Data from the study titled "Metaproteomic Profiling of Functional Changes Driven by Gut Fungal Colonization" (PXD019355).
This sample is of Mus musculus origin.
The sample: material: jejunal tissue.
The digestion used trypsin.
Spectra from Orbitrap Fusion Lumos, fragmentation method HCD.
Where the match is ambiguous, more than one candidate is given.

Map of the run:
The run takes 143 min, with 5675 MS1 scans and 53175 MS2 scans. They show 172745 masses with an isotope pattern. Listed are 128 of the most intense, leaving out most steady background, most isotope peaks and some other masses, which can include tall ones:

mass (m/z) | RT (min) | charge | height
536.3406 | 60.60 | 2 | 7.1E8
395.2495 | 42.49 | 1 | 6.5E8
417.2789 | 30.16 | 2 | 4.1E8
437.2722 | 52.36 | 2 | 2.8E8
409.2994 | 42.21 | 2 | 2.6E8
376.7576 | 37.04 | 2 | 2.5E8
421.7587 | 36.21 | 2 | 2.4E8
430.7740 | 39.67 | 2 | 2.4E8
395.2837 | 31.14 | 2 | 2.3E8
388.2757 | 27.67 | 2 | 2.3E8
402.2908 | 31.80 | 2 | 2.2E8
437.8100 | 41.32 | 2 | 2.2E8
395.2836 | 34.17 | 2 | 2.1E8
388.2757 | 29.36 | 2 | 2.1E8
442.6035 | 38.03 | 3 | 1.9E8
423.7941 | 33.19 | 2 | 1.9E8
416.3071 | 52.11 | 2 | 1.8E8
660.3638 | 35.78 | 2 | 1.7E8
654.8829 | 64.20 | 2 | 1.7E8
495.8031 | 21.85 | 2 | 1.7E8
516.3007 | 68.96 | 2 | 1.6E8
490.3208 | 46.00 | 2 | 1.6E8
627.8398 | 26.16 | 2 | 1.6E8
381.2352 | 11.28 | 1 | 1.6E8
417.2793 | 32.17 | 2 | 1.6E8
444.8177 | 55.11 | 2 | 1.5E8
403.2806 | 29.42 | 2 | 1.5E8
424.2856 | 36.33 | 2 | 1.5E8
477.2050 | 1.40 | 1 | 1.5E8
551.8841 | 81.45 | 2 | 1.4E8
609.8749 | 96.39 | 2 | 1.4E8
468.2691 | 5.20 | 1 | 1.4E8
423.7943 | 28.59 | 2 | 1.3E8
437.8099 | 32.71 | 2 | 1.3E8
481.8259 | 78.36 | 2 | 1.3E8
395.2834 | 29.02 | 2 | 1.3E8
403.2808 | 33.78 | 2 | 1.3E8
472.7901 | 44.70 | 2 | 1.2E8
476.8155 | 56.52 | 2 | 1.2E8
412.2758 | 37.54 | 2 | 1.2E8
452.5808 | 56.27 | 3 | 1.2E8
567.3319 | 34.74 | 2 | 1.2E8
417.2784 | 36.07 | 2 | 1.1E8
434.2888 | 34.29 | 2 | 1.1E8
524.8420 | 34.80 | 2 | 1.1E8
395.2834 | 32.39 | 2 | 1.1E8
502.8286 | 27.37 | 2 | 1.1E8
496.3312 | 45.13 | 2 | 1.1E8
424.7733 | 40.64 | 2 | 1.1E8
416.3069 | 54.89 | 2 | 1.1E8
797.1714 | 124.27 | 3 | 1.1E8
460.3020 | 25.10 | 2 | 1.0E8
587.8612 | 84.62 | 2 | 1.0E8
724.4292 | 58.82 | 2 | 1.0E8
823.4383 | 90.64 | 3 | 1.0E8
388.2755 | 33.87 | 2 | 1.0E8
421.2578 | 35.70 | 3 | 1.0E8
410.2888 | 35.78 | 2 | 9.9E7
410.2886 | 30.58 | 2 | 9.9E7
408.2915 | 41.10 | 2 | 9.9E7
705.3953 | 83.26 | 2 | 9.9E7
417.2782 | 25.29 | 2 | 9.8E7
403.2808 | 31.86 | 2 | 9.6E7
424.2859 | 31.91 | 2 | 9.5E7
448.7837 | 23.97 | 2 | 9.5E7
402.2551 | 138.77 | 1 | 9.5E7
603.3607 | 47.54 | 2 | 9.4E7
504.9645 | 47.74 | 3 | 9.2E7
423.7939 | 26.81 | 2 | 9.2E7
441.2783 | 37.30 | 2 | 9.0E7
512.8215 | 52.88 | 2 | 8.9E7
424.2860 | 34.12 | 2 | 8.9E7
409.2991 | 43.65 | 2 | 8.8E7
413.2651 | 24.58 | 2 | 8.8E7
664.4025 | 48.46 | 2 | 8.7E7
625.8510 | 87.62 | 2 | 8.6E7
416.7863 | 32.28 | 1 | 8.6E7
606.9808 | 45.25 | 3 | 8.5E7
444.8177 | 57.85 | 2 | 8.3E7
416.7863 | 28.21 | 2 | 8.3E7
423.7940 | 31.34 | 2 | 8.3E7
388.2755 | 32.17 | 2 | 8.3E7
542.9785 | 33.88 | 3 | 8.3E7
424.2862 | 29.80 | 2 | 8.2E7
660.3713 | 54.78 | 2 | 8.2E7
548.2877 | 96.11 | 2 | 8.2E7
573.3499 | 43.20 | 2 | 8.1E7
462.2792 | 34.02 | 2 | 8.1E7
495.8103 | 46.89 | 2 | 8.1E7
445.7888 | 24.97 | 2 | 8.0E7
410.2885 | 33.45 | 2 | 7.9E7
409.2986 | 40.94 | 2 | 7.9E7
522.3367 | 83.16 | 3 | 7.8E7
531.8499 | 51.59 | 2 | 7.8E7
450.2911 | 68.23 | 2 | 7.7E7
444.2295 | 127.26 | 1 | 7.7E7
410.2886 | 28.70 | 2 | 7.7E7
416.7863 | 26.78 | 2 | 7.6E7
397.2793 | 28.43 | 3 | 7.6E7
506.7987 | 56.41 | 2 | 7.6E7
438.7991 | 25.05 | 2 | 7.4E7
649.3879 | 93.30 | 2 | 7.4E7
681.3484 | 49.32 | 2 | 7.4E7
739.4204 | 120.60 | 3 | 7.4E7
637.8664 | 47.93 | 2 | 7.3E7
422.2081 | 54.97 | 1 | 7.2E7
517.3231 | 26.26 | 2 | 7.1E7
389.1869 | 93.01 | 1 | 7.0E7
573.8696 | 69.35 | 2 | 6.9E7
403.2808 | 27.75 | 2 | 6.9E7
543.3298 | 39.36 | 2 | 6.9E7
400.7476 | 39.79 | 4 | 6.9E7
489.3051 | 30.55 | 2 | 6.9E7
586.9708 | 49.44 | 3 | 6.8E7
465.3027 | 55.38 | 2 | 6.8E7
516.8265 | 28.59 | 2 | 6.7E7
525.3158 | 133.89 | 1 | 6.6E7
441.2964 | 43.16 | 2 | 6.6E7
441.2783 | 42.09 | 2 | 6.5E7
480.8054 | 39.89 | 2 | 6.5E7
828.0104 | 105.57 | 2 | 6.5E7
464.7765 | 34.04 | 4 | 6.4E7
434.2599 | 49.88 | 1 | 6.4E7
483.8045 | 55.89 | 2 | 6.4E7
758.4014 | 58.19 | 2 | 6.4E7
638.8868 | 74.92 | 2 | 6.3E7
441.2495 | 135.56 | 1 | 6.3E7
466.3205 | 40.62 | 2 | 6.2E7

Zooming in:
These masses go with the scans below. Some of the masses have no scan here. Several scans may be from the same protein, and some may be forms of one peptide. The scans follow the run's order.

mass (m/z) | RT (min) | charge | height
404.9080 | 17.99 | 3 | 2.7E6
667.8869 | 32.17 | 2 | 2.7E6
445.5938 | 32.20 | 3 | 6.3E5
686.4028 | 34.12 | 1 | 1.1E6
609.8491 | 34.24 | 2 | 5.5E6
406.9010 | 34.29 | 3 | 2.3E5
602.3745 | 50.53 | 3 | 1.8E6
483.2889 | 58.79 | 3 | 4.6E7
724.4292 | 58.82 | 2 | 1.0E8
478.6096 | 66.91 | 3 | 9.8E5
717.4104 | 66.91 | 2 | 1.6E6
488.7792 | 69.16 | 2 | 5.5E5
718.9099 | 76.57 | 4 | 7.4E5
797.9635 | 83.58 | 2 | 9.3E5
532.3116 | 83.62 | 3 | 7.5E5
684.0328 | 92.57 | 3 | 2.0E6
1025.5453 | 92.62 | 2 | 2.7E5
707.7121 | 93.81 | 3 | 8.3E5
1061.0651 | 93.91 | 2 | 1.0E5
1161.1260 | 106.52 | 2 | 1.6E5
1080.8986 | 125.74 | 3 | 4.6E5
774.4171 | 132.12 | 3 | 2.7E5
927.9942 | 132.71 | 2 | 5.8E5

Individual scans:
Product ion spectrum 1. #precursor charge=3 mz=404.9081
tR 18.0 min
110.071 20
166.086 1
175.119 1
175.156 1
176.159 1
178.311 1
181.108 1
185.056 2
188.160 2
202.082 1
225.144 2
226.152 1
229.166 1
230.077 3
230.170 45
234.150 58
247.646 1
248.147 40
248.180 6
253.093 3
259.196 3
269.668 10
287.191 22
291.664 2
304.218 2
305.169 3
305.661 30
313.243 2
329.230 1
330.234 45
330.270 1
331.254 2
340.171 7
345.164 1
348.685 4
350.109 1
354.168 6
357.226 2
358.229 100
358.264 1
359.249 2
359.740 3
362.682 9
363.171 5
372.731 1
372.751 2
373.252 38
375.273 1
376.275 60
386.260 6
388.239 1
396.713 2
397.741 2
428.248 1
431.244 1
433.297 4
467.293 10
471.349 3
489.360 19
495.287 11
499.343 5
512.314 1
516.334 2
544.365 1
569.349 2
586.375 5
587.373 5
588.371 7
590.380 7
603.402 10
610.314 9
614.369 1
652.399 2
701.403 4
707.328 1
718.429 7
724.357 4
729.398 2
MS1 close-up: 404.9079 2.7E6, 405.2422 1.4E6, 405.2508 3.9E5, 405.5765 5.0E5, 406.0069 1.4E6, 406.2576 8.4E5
ID: [TMT6plex]-GAHDNLK[TMT6plex] [secure]
Source protein: Fatty acid-binding protein, intestinal (Fabp2, P55050)
Peak assignments:
| m/z | ion |
|---|---|
| 376.275 | y1 |
| 489.360 | y2 |
| 603.402 | y3 |
| 718.429 | y4 |
| 428.248 | y5++ |
| 287.191 | b1 |
| 358.229 | b2 |
| 495.287 | b3 |
| 248.147 | b3++ |
| 610.314 | b4 |
| 305.661 | b4++ |
| 724.357 | b5 |
| 362.682 | b5++ |
| 358.264 | y1-H2O |
| 359.249 | y1-NH3 |
| 471.349 | y2-H2O |
| 586.375 | y3-NH3 |
| 701.403 | y4-NH3 |
| 707.328 | b5-NH3 |
| 354.168 | b5-NH3++ |
| 259.196 | a1 |
| 330.234 | a2 |
| 467.293 | a3 |
| 202.082 | DN-CO internal |
| 230.077 | DN internal |
| 253.093 | HD internal |
| 110.071 | imm. H |
| 230.170 | tag ion |

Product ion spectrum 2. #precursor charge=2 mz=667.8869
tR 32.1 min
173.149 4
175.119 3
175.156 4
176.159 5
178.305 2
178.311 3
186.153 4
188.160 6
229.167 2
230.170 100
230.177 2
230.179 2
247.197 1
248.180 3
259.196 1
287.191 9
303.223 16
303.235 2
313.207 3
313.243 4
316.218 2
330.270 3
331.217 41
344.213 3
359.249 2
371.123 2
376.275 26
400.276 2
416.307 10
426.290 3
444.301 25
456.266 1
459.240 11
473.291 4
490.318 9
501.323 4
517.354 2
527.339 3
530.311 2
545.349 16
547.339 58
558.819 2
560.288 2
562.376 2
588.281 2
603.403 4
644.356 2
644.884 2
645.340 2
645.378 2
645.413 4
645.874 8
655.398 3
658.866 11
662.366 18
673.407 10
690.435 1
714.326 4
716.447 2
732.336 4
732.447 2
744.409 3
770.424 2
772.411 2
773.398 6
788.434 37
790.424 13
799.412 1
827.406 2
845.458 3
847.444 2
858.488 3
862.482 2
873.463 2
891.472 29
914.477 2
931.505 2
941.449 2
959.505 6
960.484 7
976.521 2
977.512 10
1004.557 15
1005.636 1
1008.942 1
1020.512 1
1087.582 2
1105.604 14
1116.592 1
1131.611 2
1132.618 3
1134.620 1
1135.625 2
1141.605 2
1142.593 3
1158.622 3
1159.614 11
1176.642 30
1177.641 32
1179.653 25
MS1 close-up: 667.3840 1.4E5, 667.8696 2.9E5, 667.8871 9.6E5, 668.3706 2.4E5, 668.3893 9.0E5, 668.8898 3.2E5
ID: [TMT6plex]-TITQDGNK[TMT6plex] [secure]
Source protein: Fatty acid-binding protein, intestinal (Fabp2, P55050)
Peak assignments:
| m/z | ion |
|---|---|
| 376.275 | y1 |
| 490.318 | y2 |
| 547.339 | y3 |
| 662.366 | y4 |
| 790.424 | y5 |
| 891.472 | y6 |
| 1004.557 | y7 |
| 331.217 | b1 |
| 444.301 | b2 |
| 545.349 | b3 |
| 673.407 | b4 |
| 788.434 | b5 |
| 845.458 | b6 |
| 959.505 | b7 |
| 359.249 | y1-NH3 |
| 473.291 | y2-NH3 |
| 530.311 | y3-NH3 |
| 644.356 | y4-H2O |
| 645.340 | y4-NH3 |
| 772.411 | y5-H2O |
| 773.398 | y5-NH3 |
| 873.463 | y6-H2O |
| 426.290 | b2-H2O |
| 527.339 | b3-H2O |
| 655.398 | b4-H2O |
| 770.424 | b5-H2O |
| 303.223 | a1 |
| 416.307 | a2 |
| 517.354 | a3 |
| 645.413 | a4 |
| 931.505 | a7 |
| 230.170 | tag ion |

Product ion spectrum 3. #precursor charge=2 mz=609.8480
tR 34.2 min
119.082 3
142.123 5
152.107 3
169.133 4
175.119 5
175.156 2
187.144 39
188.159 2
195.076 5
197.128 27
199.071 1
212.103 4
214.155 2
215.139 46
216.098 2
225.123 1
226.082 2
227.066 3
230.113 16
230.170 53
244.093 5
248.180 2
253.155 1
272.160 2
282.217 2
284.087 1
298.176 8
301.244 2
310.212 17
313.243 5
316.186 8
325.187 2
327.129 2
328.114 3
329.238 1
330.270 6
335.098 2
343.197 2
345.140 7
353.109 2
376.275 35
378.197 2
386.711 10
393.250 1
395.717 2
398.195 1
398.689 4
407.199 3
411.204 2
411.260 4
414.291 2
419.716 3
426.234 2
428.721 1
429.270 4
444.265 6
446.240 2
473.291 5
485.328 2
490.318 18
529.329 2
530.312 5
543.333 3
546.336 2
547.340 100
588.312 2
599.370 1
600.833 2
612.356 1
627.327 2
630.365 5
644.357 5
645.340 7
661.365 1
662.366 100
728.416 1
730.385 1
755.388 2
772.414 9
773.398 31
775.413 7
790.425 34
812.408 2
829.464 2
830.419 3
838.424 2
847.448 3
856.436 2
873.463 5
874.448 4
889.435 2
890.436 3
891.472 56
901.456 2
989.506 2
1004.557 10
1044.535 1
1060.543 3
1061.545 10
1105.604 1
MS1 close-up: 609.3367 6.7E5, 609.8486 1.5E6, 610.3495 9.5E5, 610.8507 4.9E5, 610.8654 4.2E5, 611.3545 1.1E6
Against scan 2, this peptide measures about 116.08 Da lighter. Shared peaks include scan 2's y1, y2, y3, y4, y5, y6 and y7. Moved by the same mass: scan 2's b1 to 215.139 (b2 here), b3 to 429.270 (b4 here).
ID: LTITQDGNK[TMT6plex] [secure]
Source protein: Fatty acid-binding protein, intestinal (Fabp2, P55050)
Peak assignments:
| m/z | ion |
|---|---|
| 376.275 | y1 |
| 490.318 | y2 |
| 547.340 | y3 |
| 662.366 | y4 |
| 790.425 | y5 |
| 395.717 | y5++ |
| 891.472 | y6 |
| 446.240 | y6++ |
| 1004.557 | y7 |
| 1105.604 | y8 |
| 215.139 | b2 |
| 429.270 | b4 |
| 473.291 | y2-NH3 |
| 529.329 | y3-H2O |
| 530.312 | y3-NH3 |
| 644.357 | y4-H2O |
| 645.340 | y4-NH3 |
| 772.414 | y5-H2O |
| 773.398 | y5-NH3 |
| 386.711 | y5-H2O++ |
| 873.463 | y6-H2O |
| 874.448 | y6-NH3 |
| 197.128 | b2-H2O |
| 310.212 | b3-H2O |
| 411.260 | b4-H2O |
| 187.144 | a2 |
| 212.103 | TQ-H2O internal |
| 216.098 | QD-CO internal |
| 230.113 | TQ internal |
| 244.093 | QD internal |
| 298.176 | TIT-H2O internal |
| 316.186 | TIT internal |
| 325.187 | ITQ-H2O internal |
| 327.129 | TQD-H2O internal |
| 343.197 | ITQ internal |
| 345.140 | TQD internal |
| 230.170 | tag ion |

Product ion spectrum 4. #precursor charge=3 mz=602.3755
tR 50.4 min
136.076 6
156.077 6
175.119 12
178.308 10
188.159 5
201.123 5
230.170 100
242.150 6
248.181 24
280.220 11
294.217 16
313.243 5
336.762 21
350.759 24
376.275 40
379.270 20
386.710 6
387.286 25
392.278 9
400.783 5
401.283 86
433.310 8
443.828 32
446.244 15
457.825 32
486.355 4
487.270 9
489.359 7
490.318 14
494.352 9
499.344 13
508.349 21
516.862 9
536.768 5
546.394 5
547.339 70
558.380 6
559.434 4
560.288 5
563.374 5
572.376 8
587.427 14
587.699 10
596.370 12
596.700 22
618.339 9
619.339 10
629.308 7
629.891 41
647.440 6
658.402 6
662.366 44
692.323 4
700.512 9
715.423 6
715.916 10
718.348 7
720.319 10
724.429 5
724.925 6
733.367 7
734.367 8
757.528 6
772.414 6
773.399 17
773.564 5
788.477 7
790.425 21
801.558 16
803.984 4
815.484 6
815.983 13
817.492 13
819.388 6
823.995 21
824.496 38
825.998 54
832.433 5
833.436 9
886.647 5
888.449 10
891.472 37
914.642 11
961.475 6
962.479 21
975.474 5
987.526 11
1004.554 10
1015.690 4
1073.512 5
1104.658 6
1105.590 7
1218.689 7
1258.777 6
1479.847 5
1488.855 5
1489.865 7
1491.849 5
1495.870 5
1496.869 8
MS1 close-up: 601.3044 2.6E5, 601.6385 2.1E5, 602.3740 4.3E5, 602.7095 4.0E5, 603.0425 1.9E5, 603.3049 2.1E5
Relative to scan 2, the neutral mass is about 470.35 Da heavier. Recurring here: scan 2's y1, y2, y3, y4, y5, y6 and y7. Moved by the same mass: scan 2's b1 to 801.558 (b3 here), b2 to 914.642 (b4 here), b3 to 1015.690 (b5 here), b5 to 1258.777 (b7 here).
ID: [TMT6plex]-K[TMT6plex]LTITQDGNK[TMT6plex] [secure]
Source protein: Fatty acid-binding protein, intestinal (Fabp2, P55050)
Peak assignments:
| m/z | ion |
|---|---|
| 376.275 | y1 |
| 490.318 | y2 |
| 547.339 | y3 |
| 662.366 | y4 |
| 790.425 | y5 |
| 891.472 | y6 |
| 446.244 | y6++ |
| 1004.554 | y7 |
| 1218.689 | y9 |
| 587.427 | b1 |
| 294.217 | b1++ |
| 700.512 | b2 |
| 350.759 | b2++ |
| 801.558 | b3 |
| 401.283 | b3++ |
| 914.642 | b4 |
| 457.825 | b4++ |
| 1015.690 | b5 |
| 508.349 | b5++ |
| 572.376 | b6++ |
| 1258.777 | b7 |
| 629.891 | b7++ |
| 658.402 | b8++ |
| 715.423 | b9++ |
| 772.414 | y5-H2O |
| 773.399 | y5-NH3 |
| 386.710 | y5-H2O++ |
| 987.526 | y7-NH3 |
| 392.278 | b3-H2O++ |
| 499.344 | b5-H2O++ |
| 563.374 | b6-H2O++ |
| 559.434 | a1 |
| 773.564 | a3 |
| 886.647 | a4 |
| 596.370 | prec-H2O+++ |
| 596.700 | prec-NH3+++ |
| 230.170 | tag ion |

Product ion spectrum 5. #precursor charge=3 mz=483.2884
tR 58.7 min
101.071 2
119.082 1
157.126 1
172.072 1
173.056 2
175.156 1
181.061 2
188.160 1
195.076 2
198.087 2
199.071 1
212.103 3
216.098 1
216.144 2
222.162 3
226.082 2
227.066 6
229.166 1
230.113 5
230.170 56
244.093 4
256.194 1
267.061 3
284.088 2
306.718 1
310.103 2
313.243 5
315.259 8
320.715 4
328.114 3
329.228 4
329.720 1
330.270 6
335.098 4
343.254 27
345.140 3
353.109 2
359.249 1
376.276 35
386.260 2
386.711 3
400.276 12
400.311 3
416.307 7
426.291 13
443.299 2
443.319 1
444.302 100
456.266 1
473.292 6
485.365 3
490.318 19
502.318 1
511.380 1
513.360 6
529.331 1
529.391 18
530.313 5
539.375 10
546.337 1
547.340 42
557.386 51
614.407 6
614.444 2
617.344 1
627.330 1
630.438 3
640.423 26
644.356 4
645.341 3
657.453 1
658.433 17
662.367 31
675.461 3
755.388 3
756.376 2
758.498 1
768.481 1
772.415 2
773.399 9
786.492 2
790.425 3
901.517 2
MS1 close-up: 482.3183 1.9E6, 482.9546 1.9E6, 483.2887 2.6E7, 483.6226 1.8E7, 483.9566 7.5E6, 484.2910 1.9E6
Compared with scan 3, the neutral mass is about 229.16 Da heavier. Shared peaks include scan 3's y1, y2, y3, y4 and y5. Shifted by that mass: that scan's b2 to 444.302, b4 to 658.433.
ID: [TMT6plex]-LTITQDGNK[TMT6plex] [secure]
Source protein: Fatty acid-binding protein, intestinal (Fabp2, P55050)
Peak assignments:
| m/z | ion |
|---|---|
| 376.276 | y1 |
| 490.318 | y2 |
| 547.340 | y3 |
| 662.367 | y4 |
| 790.425 | y5 |
| 343.254 | b1 |
| 444.302 | b2 |
| 557.386 | b3 |
| 658.433 | b4 |
| 786.492 | b5 |
| 901.517 | b6 |
| 359.249 | y1-NH3 |
| 473.292 | y2-NH3 |
| 529.331 | y3-H2O |
| 530.313 | y3-NH3 |
| 644.356 | y4-H2O |
| 645.341 | y4-NH3 |
| 772.415 | y5-H2O |
| 773.399 | y5-NH3 |
| 386.711 | y5-H2O++ |
| 426.291 | b2-H2O |
| 539.375 | b3-H2O |
| 640.423 | b4-H2O |
| 768.481 | b5-H2O |
| 315.259 | a1 |
| 416.307 | a2 |
| 529.391 | a3 |
| 630.438 | a4 |
| 758.498 | a5 |
| 172.072 | GN internal |
| 173.056 | DG internal |
| 212.103 | TQ-H2O internal |
| 216.098 | QD-CO internal |
| 230.113 | TQ internal |
| 244.093 | QD internal |
| 345.140 | TQD internal |
| 101.071 | imm. Q |
| 230.170 | tag ion |

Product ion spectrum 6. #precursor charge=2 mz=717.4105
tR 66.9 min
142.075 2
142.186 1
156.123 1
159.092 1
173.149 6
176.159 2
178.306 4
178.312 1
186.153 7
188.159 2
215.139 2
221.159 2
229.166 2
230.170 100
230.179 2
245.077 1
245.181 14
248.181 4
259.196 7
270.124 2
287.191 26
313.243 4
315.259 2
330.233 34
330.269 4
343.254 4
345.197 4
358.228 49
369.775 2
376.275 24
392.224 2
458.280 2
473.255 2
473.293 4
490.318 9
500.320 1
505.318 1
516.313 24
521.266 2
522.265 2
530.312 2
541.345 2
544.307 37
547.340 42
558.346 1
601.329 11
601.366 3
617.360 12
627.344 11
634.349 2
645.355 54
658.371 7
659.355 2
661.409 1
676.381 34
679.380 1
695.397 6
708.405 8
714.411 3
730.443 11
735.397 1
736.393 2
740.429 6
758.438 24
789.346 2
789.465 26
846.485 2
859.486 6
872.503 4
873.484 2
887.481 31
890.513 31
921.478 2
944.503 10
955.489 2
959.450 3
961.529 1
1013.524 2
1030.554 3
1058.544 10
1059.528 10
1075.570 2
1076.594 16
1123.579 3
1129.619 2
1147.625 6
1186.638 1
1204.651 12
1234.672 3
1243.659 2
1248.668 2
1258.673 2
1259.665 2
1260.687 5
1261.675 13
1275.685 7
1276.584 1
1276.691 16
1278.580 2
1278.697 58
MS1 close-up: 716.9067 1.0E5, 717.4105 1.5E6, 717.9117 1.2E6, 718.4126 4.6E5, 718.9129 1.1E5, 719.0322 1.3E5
ID: [TMT6plex]-GAWTIEGNK[TMT6plex] [secure]
Source protein: Fatty acid-binding protein, intestinal (Fabp2, P55050)
Peak assignments:
| m/z | ion |
|---|---|
| 376.275 | y1 |
| 490.318 | y2 |
| 547.340 | y3 |
| 676.381 | y4 |
| 789.465 | y5 |
| 890.513 | y6 |
| 1076.594 | y7 |
| 1147.625 | y8 |
| 287.191 | b1 |
| 358.228 | b2 |
| 544.307 | b3 |
| 645.355 | b4 |
| 758.438 | b5 |
| 887.481 | b6 |
| 944.503 | b7 |
| 1058.544 | b8 |
| 473.293 | y2-NH3 |
| 530.312 | y3-NH3 |
| 658.371 | y4-H2O |
| 659.355 | y4-NH3 |
| 872.503 | y6-H2O |
| 873.484 | y6-NH3 |
| 1129.619 | y8-H2O |
| 627.344 | b4-H2O |
| 740.429 | b5-H2O |
| 259.196 | a1 |
| 330.233 | a2 |
| 516.313 | a3 |
| 617.360 | a4 |
| 730.443 | a5 |
| 859.486 | a6 |
| 1030.554 | a8 |
| 708.405 | prec-H2O++ |
| 215.139 | TI internal |
| 159.092 | imm. W |
| 230.170 | tag ion |

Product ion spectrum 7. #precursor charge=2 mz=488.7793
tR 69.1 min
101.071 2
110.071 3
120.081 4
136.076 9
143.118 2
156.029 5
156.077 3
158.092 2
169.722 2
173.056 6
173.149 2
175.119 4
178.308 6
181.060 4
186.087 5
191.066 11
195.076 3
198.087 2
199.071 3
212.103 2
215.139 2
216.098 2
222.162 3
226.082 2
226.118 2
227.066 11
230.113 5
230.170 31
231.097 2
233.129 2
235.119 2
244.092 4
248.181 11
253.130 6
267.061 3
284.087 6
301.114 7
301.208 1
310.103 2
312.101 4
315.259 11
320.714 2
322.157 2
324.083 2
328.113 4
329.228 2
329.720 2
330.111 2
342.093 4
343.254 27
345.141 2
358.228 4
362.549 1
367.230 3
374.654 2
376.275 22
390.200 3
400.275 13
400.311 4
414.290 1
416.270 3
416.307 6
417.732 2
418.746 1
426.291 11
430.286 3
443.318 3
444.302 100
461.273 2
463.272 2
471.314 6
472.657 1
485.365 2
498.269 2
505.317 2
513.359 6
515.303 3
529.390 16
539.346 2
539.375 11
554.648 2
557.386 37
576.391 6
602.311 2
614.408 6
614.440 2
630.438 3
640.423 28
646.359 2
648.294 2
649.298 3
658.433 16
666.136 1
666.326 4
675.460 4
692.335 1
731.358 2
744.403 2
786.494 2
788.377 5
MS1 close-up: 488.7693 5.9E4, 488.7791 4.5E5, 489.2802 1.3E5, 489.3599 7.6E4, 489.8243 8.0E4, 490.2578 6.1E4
Relative to scan 5, the neutral mass is about 471.30 Da lighter. The peaks in common include that scan's b1, b2, b3, b4 and b5. Shifted by that mass: scan 5's y4 to 191.066 (y2 here).
ID: [TMT6plex]-LTITQDG [probable]
Source protein: Fatty acid-binding protein, intestinal (Fabp2, P55050)
Peak assignments:
| m/z | ion |
|---|---|
| 191.066 | y2 |
| 343.254 | b1 |
| 444.302 | b2 |
| 557.386 | b3 |
| 658.433 | b4 |
| 786.494 | b5 |
| 173.056 | y2-H2O |
| 301.114 | y3-H2O |
| 426.291 | b2-H2O |
| 539.375 | b3-H2O |
| 640.423 | b4-H2O |
| 315.259 | a1 |
| 416.307 | a2 |
| 529.390 | a3 |
| 630.438 | a4 |
| 212.103 | TQ-H2O internal |
| 215.139 | TI internal |
| 216.098 | QD-CO internal |
| 230.113 | TQ internal |
| 244.092 | QD internal |
| 345.141 | TQD internal |
| 101.071 | imm. Q |
| 230.170 | tag ion |

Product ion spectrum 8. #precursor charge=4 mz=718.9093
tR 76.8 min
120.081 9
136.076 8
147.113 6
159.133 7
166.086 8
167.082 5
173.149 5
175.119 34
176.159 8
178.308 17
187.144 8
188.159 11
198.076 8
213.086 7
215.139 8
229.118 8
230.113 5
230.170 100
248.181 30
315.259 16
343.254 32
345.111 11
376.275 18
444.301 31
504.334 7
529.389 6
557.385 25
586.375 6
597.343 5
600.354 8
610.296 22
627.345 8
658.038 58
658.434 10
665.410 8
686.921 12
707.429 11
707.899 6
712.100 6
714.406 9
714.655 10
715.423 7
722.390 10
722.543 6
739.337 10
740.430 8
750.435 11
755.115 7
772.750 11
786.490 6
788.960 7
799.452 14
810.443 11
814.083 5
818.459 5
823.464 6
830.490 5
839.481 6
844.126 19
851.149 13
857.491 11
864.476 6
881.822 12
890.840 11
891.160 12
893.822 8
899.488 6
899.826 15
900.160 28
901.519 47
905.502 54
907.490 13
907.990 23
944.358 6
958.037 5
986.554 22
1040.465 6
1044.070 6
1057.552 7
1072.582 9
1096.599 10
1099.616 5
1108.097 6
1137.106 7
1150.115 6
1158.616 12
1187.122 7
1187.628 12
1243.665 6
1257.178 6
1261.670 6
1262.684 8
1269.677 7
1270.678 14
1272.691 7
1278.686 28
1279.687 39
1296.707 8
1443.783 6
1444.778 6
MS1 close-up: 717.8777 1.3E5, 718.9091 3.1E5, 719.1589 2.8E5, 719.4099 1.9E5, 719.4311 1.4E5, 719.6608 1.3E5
Relative to scan 5, this peptide measures about 1424.76 Da heavier. Shared peaks include that scan's b1, b2, b3, b4, b5 and b6.
ID: [TMT6plex]-LTITQDGNK[TMT6plex]FTVK[TMT6plex]ESSNFR [secure]
Source protein: Fatty acid-binding protein, intestinal (Fabp2, P55050)
Peak assignments:
| m/z | ion |
|---|---|
| 175.119 | y1 |
| 610.296 | y5 |
| 739.337 | y6 |
| 1096.599 | y7 |
| 1296.707 | y9 |
| 1443.783 | y10 |
| 722.390 | y10++ |
| 958.037 | y12++ |
| 986.554 | y13++ |
| 658.038 | y13+++ |
| 1044.070 | y14++ |
| 1108.097 | y15++ |
| 1158.616 | y16++ |
| 772.750 | y16+++ |
| 810.443 | y17+++ |
| 844.126 | y18+++ |
| 343.254 | b1 |
| 444.301 | b2 |
| 557.385 | b3 |
| 658.434 | b4 |
| 786.490 | b5 |
| 901.519 | b6 |
| 1072.582 | b8 |
| 715.423 | b9++ |
| 788.960 | b10++ |
| 839.481 | b11++ |
| 712.100 | b13+++ |
| 755.115 | b14+++ |
| 851.149 | b17+++ |
| 1279.687 | y9-NH3 |
| 1150.115 | y16-NH3++ |
| 1257.178 | y18-NH3++ |
| 315.259 | a1 |
| 529.389 | a3 |
| 714.406 | prec-H2O++++ |
| 714.655 | prec-NH3++++ |
| 187.144 | TI-CO internal |
| 215.139 | TI internal |
| 230.113 | TQ internal |
| 586.375 | VK[TMT6plex]E internal |
| 120.081 | imm. F |
| 230.170 | tag ion |
| 1444.778 | y10 isotope |

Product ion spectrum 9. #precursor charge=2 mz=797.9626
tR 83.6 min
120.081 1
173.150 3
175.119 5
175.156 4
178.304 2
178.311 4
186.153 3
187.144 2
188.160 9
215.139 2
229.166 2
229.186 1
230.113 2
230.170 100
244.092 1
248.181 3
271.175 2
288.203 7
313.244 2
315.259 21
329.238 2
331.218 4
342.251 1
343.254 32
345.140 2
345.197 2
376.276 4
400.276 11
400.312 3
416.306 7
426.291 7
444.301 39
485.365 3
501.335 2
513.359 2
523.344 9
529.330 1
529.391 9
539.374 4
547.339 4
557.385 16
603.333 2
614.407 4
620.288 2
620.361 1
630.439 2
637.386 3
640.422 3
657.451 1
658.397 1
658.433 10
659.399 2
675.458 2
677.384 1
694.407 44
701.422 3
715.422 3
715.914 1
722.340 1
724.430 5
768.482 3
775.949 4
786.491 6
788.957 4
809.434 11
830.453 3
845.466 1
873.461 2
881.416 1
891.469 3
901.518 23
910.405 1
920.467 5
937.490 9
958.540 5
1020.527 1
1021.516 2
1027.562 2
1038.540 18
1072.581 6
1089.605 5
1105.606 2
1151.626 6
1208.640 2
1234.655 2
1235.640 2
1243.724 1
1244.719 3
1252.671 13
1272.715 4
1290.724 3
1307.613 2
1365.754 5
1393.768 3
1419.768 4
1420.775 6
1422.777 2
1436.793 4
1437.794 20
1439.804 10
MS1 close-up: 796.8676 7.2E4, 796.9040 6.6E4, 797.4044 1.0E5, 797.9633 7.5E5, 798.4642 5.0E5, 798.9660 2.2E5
Against scan 5, the neutral mass is about 147.07 Da heavier. Shared peaks include that scan's b1, b2, b3, b4, b5 and b6. Shifted by that mass: that scan's y1 to 523.344 (y2 here), y2 to 637.386 (y3 here), y3 to 694.407 (y4 here), y4 to 809.434 (y5 here), y5 to 937.490 (y6 here).
ID: [TMT6plex]-LTITQDGNK[TMT6plex]F [secure]
Source protein: Fatty acid-binding protein, intestinal (Fabp2, P55050)
Peak assignments:
| m/z | ion |
|---|---|
| 523.344 | y2 |
| 637.386 | y3 |
| 694.407 | y4 |
| 809.434 | y5 |
| 937.490 | y6 |
| 1038.540 | y7 |
| 1151.626 | y8 |
| 1252.671 | y9 |
| 343.254 | b1 |
| 444.301 | b2 |
| 557.385 | b3 |
| 658.433 | b4 |
| 786.491 | b5 |
| 901.518 | b6 |
| 958.540 | b7 |
| 1072.581 | b8 |
| 715.422 | b9++ |
| 620.361 | y3-NH3 |
| 677.384 | y4-NH3 |
| 920.467 | y6-NH3 |
| 1020.527 | y7-H2O |
| 1021.516 | y7-NH3 |
| 1234.655 | y9-H2O |
| 1235.640 | y9-NH3 |
| 426.291 | b2-H2O |
| 539.374 | b3-H2O |
| 640.422 | b4-H2O |
| 768.482 | b5-H2O |
| 315.259 | a1 |
| 416.306 | a2 |
| 529.391 | a3 |
| 630.439 | a4 |
| 788.957 | prec-H2O++ |
| 187.144 | TI-CO internal |
| 215.139 | TI internal |
| 230.113 | TQ internal |
| 244.092 | QD internal |
| 345.140 | TQD internal |
| 529.330 | GNK[TMT6plex] internal |
| 120.081 | imm. F |
| 230.170 | tag ion |

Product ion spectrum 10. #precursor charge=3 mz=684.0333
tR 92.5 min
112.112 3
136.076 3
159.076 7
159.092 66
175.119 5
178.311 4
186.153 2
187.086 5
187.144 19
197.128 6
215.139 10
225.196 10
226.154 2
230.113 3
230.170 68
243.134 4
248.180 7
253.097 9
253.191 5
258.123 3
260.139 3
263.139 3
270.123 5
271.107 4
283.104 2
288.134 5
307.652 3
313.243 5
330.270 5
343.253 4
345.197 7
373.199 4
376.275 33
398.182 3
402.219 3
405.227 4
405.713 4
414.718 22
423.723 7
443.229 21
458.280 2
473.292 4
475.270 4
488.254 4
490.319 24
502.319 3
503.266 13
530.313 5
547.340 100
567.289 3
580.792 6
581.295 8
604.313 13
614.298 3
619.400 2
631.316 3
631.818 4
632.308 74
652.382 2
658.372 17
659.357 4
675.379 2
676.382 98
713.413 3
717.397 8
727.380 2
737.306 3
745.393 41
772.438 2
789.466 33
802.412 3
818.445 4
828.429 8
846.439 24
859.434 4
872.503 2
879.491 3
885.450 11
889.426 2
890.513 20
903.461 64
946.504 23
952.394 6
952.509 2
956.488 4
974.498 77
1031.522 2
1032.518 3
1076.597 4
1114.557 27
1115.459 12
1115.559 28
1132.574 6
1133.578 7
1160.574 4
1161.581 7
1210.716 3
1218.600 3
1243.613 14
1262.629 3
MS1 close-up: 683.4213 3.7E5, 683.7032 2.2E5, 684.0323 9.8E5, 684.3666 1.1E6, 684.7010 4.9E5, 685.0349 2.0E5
Against scan 6, this peptide measures about 616.27 Da heavier. The peaks in common include that scan's y1, y2, y3, y4, y5, y6 and y7. Shifted by that mass: scan 6's b1 to 903.461 (b7 here), b2 to 974.498 (b8 here), b3 to 1160.574 (b9 here).
ID: [TMT6plex]-DGTELTGAWTIEGNK[TMT6plex] [secure]
Source protein: Fatty acid-binding protein, intestinal (Fabp2, P55050)
Peak assignments:
| m/z | ion |
|---|---|
| 376.275 | y1 |
| 490.319 | y2 |
| 547.340 | y3 |
| 676.382 | y4 |
| 789.466 | y5 |
| 890.513 | y6 |
| 1076.597 | y7 |
| 345.197 | b1 |
| 402.219 | b2 |
| 503.266 | b3 |
| 632.308 | b4 |
| 745.393 | b5 |
| 846.439 | b6 |
| 903.461 | b7 |
| 974.498 | b8 |
| 1160.574 | b9 |
| 473.292 | y2-NH3 |
| 530.313 | y3-NH3 |
| 658.372 | y4-H2O |
| 659.357 | y4-NH3 |
| 772.438 | y5-NH3 |
| 872.503 | y6-H2O |
| 614.298 | b4-H2O |
| 727.380 | b5-H2O |
| 828.429 | b6-H2O |
| 885.450 | b7-H2O |
| 956.488 | b8-H2O |
| 1243.613 | b10-H2O |
| 475.270 | a3 |
| 604.313 | a4 |
| 717.397 | a5 |
| 818.445 | a6 |
| 946.504 | a8 |
| 159.076 | GT internal |
| 187.144 | LT-CO internal |
| 197.128 | LT-H2O internal |
| 215.139 | LT internal |
| 230.113 | TGA internal |
| 243.134 | EL internal |
| 258.123 | AW internal |
| 260.139 | WT-CO internal |
| 270.123 | WT-H2O internal |
| 288.134 | WT internal |
| 159.092 | imm. W |
| 230.170 | tag ion |

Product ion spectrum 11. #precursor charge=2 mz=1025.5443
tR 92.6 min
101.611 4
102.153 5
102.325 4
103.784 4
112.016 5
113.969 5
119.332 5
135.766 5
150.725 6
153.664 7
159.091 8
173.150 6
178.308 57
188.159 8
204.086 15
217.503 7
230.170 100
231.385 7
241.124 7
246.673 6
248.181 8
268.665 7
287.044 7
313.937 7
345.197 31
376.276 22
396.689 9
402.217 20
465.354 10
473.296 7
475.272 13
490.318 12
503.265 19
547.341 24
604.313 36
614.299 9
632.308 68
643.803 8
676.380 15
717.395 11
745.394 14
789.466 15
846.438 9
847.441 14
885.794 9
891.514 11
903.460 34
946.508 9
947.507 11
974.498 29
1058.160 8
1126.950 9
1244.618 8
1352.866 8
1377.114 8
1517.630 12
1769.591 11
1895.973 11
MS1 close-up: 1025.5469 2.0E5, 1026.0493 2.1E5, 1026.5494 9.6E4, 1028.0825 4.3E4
Same neutral mass as scan 10, at another charge and at about the same time. Shared peaks include that scan's b6, b7, b8, y1, y2, y3, y4 and y5.
ID: [TMT6plex]-DGTELTGAWTIEGNK[TMT6plex] [secure]
Source protein: Fatty acid-binding protein, intestinal (Fabp2, P55050)
Peak assignments:
| m/z | ion |
|---|---|
| 376.276 | y1 |
| 490.318 | y2 |
| 547.341 | y3 |
| 676.380 | y4 |
| 789.466 | y5 |
| 345.197 | b1 |
| 402.217 | b2 |
| 503.265 | b3 |
| 632.308 | b4 |
| 745.394 | b5 |
| 846.438 | b6 |
| 903.460 | b7 |
| 974.498 | b8 |
| 473.296 | y2-NH3 |
| 614.299 | b4-H2O |
| 475.272 | a3 |
| 604.313 | a4 |
| 717.395 | a5 |
| 946.508 | a8 |
| 159.091 | imm. W |
| 230.170 | tag ion |

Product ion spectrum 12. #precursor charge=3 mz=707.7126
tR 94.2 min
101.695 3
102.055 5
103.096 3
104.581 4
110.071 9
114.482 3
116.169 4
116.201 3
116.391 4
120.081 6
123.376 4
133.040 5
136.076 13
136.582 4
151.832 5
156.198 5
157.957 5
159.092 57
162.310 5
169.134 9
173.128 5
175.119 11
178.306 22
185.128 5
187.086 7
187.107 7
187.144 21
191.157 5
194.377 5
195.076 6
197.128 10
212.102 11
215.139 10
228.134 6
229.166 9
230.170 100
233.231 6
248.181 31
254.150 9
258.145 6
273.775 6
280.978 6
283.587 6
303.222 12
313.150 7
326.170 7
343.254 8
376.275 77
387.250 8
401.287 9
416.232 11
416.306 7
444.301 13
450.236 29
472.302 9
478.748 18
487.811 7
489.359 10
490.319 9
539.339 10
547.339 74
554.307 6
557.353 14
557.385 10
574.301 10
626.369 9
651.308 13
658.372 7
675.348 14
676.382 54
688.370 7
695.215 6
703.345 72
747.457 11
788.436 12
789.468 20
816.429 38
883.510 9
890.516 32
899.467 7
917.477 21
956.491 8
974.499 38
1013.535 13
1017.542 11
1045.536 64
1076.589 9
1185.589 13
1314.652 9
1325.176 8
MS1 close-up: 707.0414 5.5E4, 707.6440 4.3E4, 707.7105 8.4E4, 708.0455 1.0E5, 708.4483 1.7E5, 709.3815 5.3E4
Compared with scan 10, the neutral mass is about 71.04 Da heavier. The peaks in common include scan 10's y1, y2, y3, y4, y5, y6 and y7. Moved by the same mass: scan 10's b1 to 416.232 (b2 here), b3 to 574.301 (b4 here), b4 to 703.345 (b5 here), b5 to 816.429 (b6 here), b6 to 917.477 (b7 here).
ID: [TMT6plex]-ADGTELTGAWTIEGNK[TMT6plex] [secure]
Source protein: Fatty acid-binding protein, intestinal (Fabp2, P55050)
Peak assignments:
| m/z | ion |
|---|---|
| 376.275 | y1 |
| 490.319 | y2 |
| 547.339 | y3 |
| 676.382 | y4 |
| 789.468 | y5 |
| 890.516 | y6 |
| 1076.589 | y7 |
| 416.232 | b2 |
| 574.301 | b4 |
| 703.345 | b5 |
| 816.429 | b6 |
| 917.477 | b7 |
| 974.499 | b8 |
| 1045.536 | b9 |
| 658.372 | y4-H2O |
| 899.467 | b7-H2O |
| 956.491 | b8-H2O |
| 1314.652 | b11-H2O |
| 675.348 | a5 |
| 788.436 | a6 |
| 1017.542 | a9 |
| 187.144 | LT-CO internal |
| 197.128 | LT-H2O internal |
| 215.139 | LT internal |
| 102.055 | imm. E |
| 159.092 | imm. W |
| 230.170 | tag ion |

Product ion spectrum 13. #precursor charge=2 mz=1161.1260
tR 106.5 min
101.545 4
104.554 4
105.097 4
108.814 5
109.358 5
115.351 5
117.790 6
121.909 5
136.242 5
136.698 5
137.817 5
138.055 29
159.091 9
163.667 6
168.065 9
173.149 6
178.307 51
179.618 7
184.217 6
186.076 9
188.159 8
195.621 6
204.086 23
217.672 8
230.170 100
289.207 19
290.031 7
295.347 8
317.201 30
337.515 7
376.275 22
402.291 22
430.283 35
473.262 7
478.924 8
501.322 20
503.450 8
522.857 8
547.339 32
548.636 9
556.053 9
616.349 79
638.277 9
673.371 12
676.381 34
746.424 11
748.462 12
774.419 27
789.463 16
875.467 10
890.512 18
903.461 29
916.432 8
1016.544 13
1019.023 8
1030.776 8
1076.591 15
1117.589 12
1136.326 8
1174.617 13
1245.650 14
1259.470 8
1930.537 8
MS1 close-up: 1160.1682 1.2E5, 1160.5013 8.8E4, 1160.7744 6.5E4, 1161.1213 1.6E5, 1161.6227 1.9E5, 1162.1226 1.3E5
Against scan 12, the neutral mass is about 200.12 Da heavier. The peaks in common include that scan's y1, y3, y4, y5, y6 and y7. Shifted by that mass: scan 12's b2 to 616.349 (b4 here), b4 to 774.419 (b6 here), b5 to 903.461 (b7 here), b6 to 1016.544 (b8 here), b7 to 1117.589 (b9 here).
ID: [TMT6plex]-SLADGTELTGAWTIEGNK[TMT6plex] [secure]
Source protein: Fatty acid-binding protein, intestinal (Fabp2, P55050)
Peak assignments:
| m/z | ion |
|---|---|
| 376.275 | y1 |
| 547.339 | y3 |
| 676.381 | y4 |
| 789.463 | y5 |
| 890.512 | y6 |
| 1076.591 | y7 |
| 317.201 | b1 |
| 430.283 | b2 |
| 501.322 | b3 |
| 616.349 | b4 |
| 673.371 | b5 |
| 774.419 | b6 |
| 903.461 | b7 |
| 1016.544 | b8 |
| 1117.589 | b9 |
| 1174.617 | b10 |
| 1245.650 | b11 |
| 289.207 | a1 |
| 402.291 | a2 |
| 746.424 | a6 |
| 875.467 | a7 |
| 159.091 | imm. W |
| 230.170 | tag ion |

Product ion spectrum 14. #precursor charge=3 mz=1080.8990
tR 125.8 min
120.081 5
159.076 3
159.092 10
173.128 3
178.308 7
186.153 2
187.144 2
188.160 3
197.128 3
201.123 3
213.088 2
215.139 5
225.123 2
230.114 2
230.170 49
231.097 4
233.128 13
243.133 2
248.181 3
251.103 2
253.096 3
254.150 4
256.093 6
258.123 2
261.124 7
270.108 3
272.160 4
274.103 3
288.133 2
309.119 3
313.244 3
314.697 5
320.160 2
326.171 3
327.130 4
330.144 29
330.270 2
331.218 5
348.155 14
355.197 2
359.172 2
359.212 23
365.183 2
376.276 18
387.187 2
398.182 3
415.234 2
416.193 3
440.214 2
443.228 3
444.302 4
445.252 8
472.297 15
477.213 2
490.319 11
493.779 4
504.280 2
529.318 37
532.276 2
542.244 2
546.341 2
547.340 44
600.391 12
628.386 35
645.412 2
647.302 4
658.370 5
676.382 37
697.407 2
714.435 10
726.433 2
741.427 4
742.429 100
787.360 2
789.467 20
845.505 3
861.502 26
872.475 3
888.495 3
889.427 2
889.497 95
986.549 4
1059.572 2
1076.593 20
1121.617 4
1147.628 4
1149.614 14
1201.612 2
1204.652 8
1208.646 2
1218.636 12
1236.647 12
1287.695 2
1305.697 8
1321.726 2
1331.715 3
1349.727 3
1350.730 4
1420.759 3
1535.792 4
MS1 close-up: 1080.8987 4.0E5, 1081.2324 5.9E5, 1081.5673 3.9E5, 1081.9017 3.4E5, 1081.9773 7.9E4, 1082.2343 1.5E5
Compared with scan 13, the neutral mass is about 919.44 Da heavier. Shared peaks include scan 13's y1, y3, y4, y5 and y7. Moved by the same mass: that scan's b1 to 1236.647 (b9 here), b2 to 1349.727 (b10 here), b3 to 1420.759 (b11 here), b4 to 1535.792 (b12 here).
ID: [TMT6plex]-ELGVNFPYSLADGTELTGAWTIEGNK[TMT6plex] [secure]
Source protein: Fatty acid-binding protein, intestinal (Fabp2, P55050)
Peak assignments:
| m/z | ion |
|---|---|
| 376.276 | y1 |
| 490.319 | y2 |
| 547.340 | y3 |
| 676.382 | y4 |
| 789.467 | y5 |
| 1076.593 | y7 |
| 1147.628 | y8 |
| 1204.652 | y9 |
| 1305.697 | y10 |
| 359.212 | b1 |
| 472.297 | b2 |
| 529.318 | b3 |
| 628.386 | b4 |
| 742.429 | b5 |
| 889.497 | b6 |
| 986.549 | b7 |
| 1149.614 | b8 |
| 1236.647 | b9 |
| 1349.727 | b10 |
| 1420.759 | b11 |
| 1535.792 | b12 |
| 658.370 | y4-H2O |
| 1059.572 | y7-NH3 |
| 1287.695 | y10-H2O |
| 872.475 | b6-NH3 |
| 1218.636 | b9-H2O |
| 1331.715 | b10-H2O |
| 331.218 | a1 |
| 444.302 | a2 |
| 600.391 | a4 |
| 714.435 | a5 |
| 861.502 | a6 |
| 1121.617 | a8 |
| 1208.646 | a9 |
| 1321.726 | a10 |
| 159.076 | GT internal |
| 173.128 | SL-CO internal |
| 187.144 | LT-CO internal |
| 197.128 | LT-H2O internal |
| 201.123 | SL internal |
| 213.088 | TE-H2O internal |
| 215.139 | LT internal |
| 225.123 | EL-H2O internal |
| 230.114 | TGA internal |
| 231.097 | TE internal |
| 233.128 | PY-CO internal |
| 243.133 | EL internal |
| 251.103 | YS internal |
| 254.150 | SLA-H2O internal |
| 256.093 | DGT-H2O internal |
| 258.123 | AW internal |
| 261.124 | PY internal |
| 272.160 | SLA internal |
| 274.103 | DGT internal |
| 288.133 | WT internal |
| 330.144 | PYS-H2O internal |
| 348.155 | PYS internal |
| 359.172 | NFP internal |
| 387.187 | SLAD internal |
| 416.193 | TGAW internal |
| 532.276 | PYSLA internal |
| 647.302 | PYSLAD internal |
| 120.081 | imm. F |
| 159.092 | imm. W |
| 230.170 | tag ion |
| 1350.730 | b10 isotope |

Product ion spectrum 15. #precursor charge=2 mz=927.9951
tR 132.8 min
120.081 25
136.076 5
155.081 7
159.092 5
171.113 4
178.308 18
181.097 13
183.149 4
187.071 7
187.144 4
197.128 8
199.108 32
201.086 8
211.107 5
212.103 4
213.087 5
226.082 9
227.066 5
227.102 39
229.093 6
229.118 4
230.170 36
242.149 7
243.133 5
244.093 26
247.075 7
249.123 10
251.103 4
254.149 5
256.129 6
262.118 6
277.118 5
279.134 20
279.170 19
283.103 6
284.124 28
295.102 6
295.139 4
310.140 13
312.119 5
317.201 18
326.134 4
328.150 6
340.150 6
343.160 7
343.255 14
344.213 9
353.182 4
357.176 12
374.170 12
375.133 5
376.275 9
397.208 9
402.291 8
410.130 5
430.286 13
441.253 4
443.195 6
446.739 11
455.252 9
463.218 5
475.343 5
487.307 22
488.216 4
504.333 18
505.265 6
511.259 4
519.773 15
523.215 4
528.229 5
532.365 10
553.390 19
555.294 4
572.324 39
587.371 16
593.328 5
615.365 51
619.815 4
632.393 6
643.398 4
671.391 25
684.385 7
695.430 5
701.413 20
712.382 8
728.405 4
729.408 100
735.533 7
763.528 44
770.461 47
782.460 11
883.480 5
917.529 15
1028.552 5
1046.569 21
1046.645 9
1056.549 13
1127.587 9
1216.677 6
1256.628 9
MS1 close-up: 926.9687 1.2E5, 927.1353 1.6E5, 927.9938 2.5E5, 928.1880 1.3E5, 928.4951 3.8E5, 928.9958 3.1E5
ID: [TMT6plex]-NIDVVFELGVNFPY [secure]
Source protein: Fatty acid-binding protein, intestinal (Fabp2, P55050)
Peak assignments:
| m/z | ion |
|---|---|
| 279.134 | y2 |
| 344.213 | b1 |
| 572.324 | b3 |
| 671.391 | b4 |
| 770.461 | b5 |
| 917.529 | b6 |
| 1046.569 | b7 |
| 1216.677 | b9 |
| 523.215 | y4-NH3 |
| 555.294 | b3-NH3 |
| 1028.552 | b7-H2O |
| 643.398 | a4 |
| 120.081 | imm. F |
| 136.076 | imm. Y |
| 230.170 | tag ion |

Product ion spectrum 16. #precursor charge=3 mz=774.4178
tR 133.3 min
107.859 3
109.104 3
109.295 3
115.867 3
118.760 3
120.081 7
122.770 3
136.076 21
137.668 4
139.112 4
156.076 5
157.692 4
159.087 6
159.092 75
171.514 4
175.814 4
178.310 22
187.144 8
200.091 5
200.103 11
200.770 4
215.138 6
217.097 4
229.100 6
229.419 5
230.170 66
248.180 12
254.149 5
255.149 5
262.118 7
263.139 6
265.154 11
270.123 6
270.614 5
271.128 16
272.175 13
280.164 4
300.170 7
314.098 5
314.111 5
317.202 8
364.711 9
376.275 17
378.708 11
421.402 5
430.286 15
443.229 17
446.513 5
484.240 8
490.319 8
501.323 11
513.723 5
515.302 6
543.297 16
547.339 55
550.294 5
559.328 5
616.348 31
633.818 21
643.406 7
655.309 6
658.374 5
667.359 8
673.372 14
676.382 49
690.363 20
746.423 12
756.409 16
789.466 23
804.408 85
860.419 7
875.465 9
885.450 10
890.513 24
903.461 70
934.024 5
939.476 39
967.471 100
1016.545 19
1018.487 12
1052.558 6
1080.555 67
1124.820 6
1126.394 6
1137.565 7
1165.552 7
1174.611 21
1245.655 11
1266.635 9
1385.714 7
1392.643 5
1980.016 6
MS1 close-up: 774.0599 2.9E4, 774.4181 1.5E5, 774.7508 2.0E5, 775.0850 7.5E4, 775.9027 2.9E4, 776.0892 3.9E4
Same neutral mass as scan 13, at another charge, but 27 min later. Recurring here: scan 13's b8, b10, b11, y1, y3, y4, y5 and y6.
ID: [TMT6plex]-SLADGTELTGAWTIEGNK[TMT6plex] [secure]
Source protein: Fatty acid-binding protein, intestinal (Fabp2, P55050)
Peak assignments:
| m/z | ion |
|---|---|
| 376.275 | y1 |
| 490.319 | y2 |
| 547.339 | y3 |
| 676.382 | y4 |
| 789.466 | y5 |
| 890.513 | y6 |
| 317.202 | b1 |
| 430.286 | b2 |
| 501.323 | b3 |
| 616.348 | b4 |
| 673.372 | b5 |
| 903.461 | b7 |
| 1016.545 | b8 |
| 1174.611 | b10 |
| 1245.655 | b11 |
| 658.374 | y4-H2O |
| 756.409 | b6-H2O |
| 885.450 | b7-H2O |
| 875.465 | a7 |
| 159.092 | imm. W |
| 230.170 | tag ion |

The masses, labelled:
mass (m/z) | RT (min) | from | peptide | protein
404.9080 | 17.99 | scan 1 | [TMT6plex]-GAHDNLK[TMT6plex] | Fabp2
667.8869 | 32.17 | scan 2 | [TMT6plex]-TITQDGNK[TMT6plex] | Fabp2
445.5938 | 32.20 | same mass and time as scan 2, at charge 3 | [TMT6plex]-TITQDGNK[TMT6plex] | Fabp2
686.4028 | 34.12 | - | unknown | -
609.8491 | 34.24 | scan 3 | LTITQDGNK[TMT6plex] | Fabp2
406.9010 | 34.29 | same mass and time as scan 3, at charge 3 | LTITQDGNK[TMT6plex] | Fabp2
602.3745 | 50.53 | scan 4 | [TMT6plex]-K[TMT6plex]LTITQDGNK[TMT6plex] | Fabp2
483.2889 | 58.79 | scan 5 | [TMT6plex]-LTITQDGNK[TMT6plex] | Fabp2
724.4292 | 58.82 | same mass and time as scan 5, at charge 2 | [TMT6plex]-LTITQDGNK[TMT6plex] | Fabp2
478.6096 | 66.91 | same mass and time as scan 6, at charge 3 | [TMT6plex]-GAWTIEGNK[TMT6plex] | Fabp2
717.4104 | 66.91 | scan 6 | [TMT6plex]-GAWTIEGNK[TMT6plex] | Fabp2
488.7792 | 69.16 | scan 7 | [TMT6plex]-LTITQDG | Fabp2
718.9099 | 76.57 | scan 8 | [TMT6plex]-LTITQDGNK[TMT6plex]FTVK[TMT6plex]ESSNFR | Fabp2
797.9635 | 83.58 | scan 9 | [TMT6plex]-LTITQDGNK[TMT6plex]F | Fabp2
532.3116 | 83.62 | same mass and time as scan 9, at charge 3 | [TMT6plex]-LTITQDGNK[TMT6plex]F | Fabp2
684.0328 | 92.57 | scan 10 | [TMT6plex]-DGTELTGAWTIEGNK[TMT6plex] | Fabp2
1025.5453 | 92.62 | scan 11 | [TMT6plex]-DGTELTGAWTIEGNK[TMT6plex] | Fabp2
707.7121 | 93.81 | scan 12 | [TMT6plex]-ADGTELTGAWTIEGNK[TMT6plex] | Fabp2
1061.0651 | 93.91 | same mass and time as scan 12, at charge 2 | [TMT6plex]-ADGTELTGAWTIEGNK[TMT6plex] | Fabp2
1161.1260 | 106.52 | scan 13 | [TMT6plex]-SLADGTELTGAWTIEGNK[TMT6plex] | Fabp2
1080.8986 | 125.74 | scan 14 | [TMT6plex]-ELGVNFPYSLADGTELTGAWTIEGNK[TMT6plex] | Fabp2
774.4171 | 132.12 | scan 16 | [TMT6plex]-SLADGTELTGAWTIEGNK[TMT6plex] | Fabp2
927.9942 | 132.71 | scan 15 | [TMT6plex]-NIDVVFELGVNFPY | Fabp2

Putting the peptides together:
- Scans 1, 2, 3, 4, 5, 6, 7, 8, 9, 10, 11, 12, 13, 14, 15 and 16: 13 peptides of Fatty acid-binding protein, intestinal (Fabp2, P55050). These scans cover residues 32-89 of its 132 residues.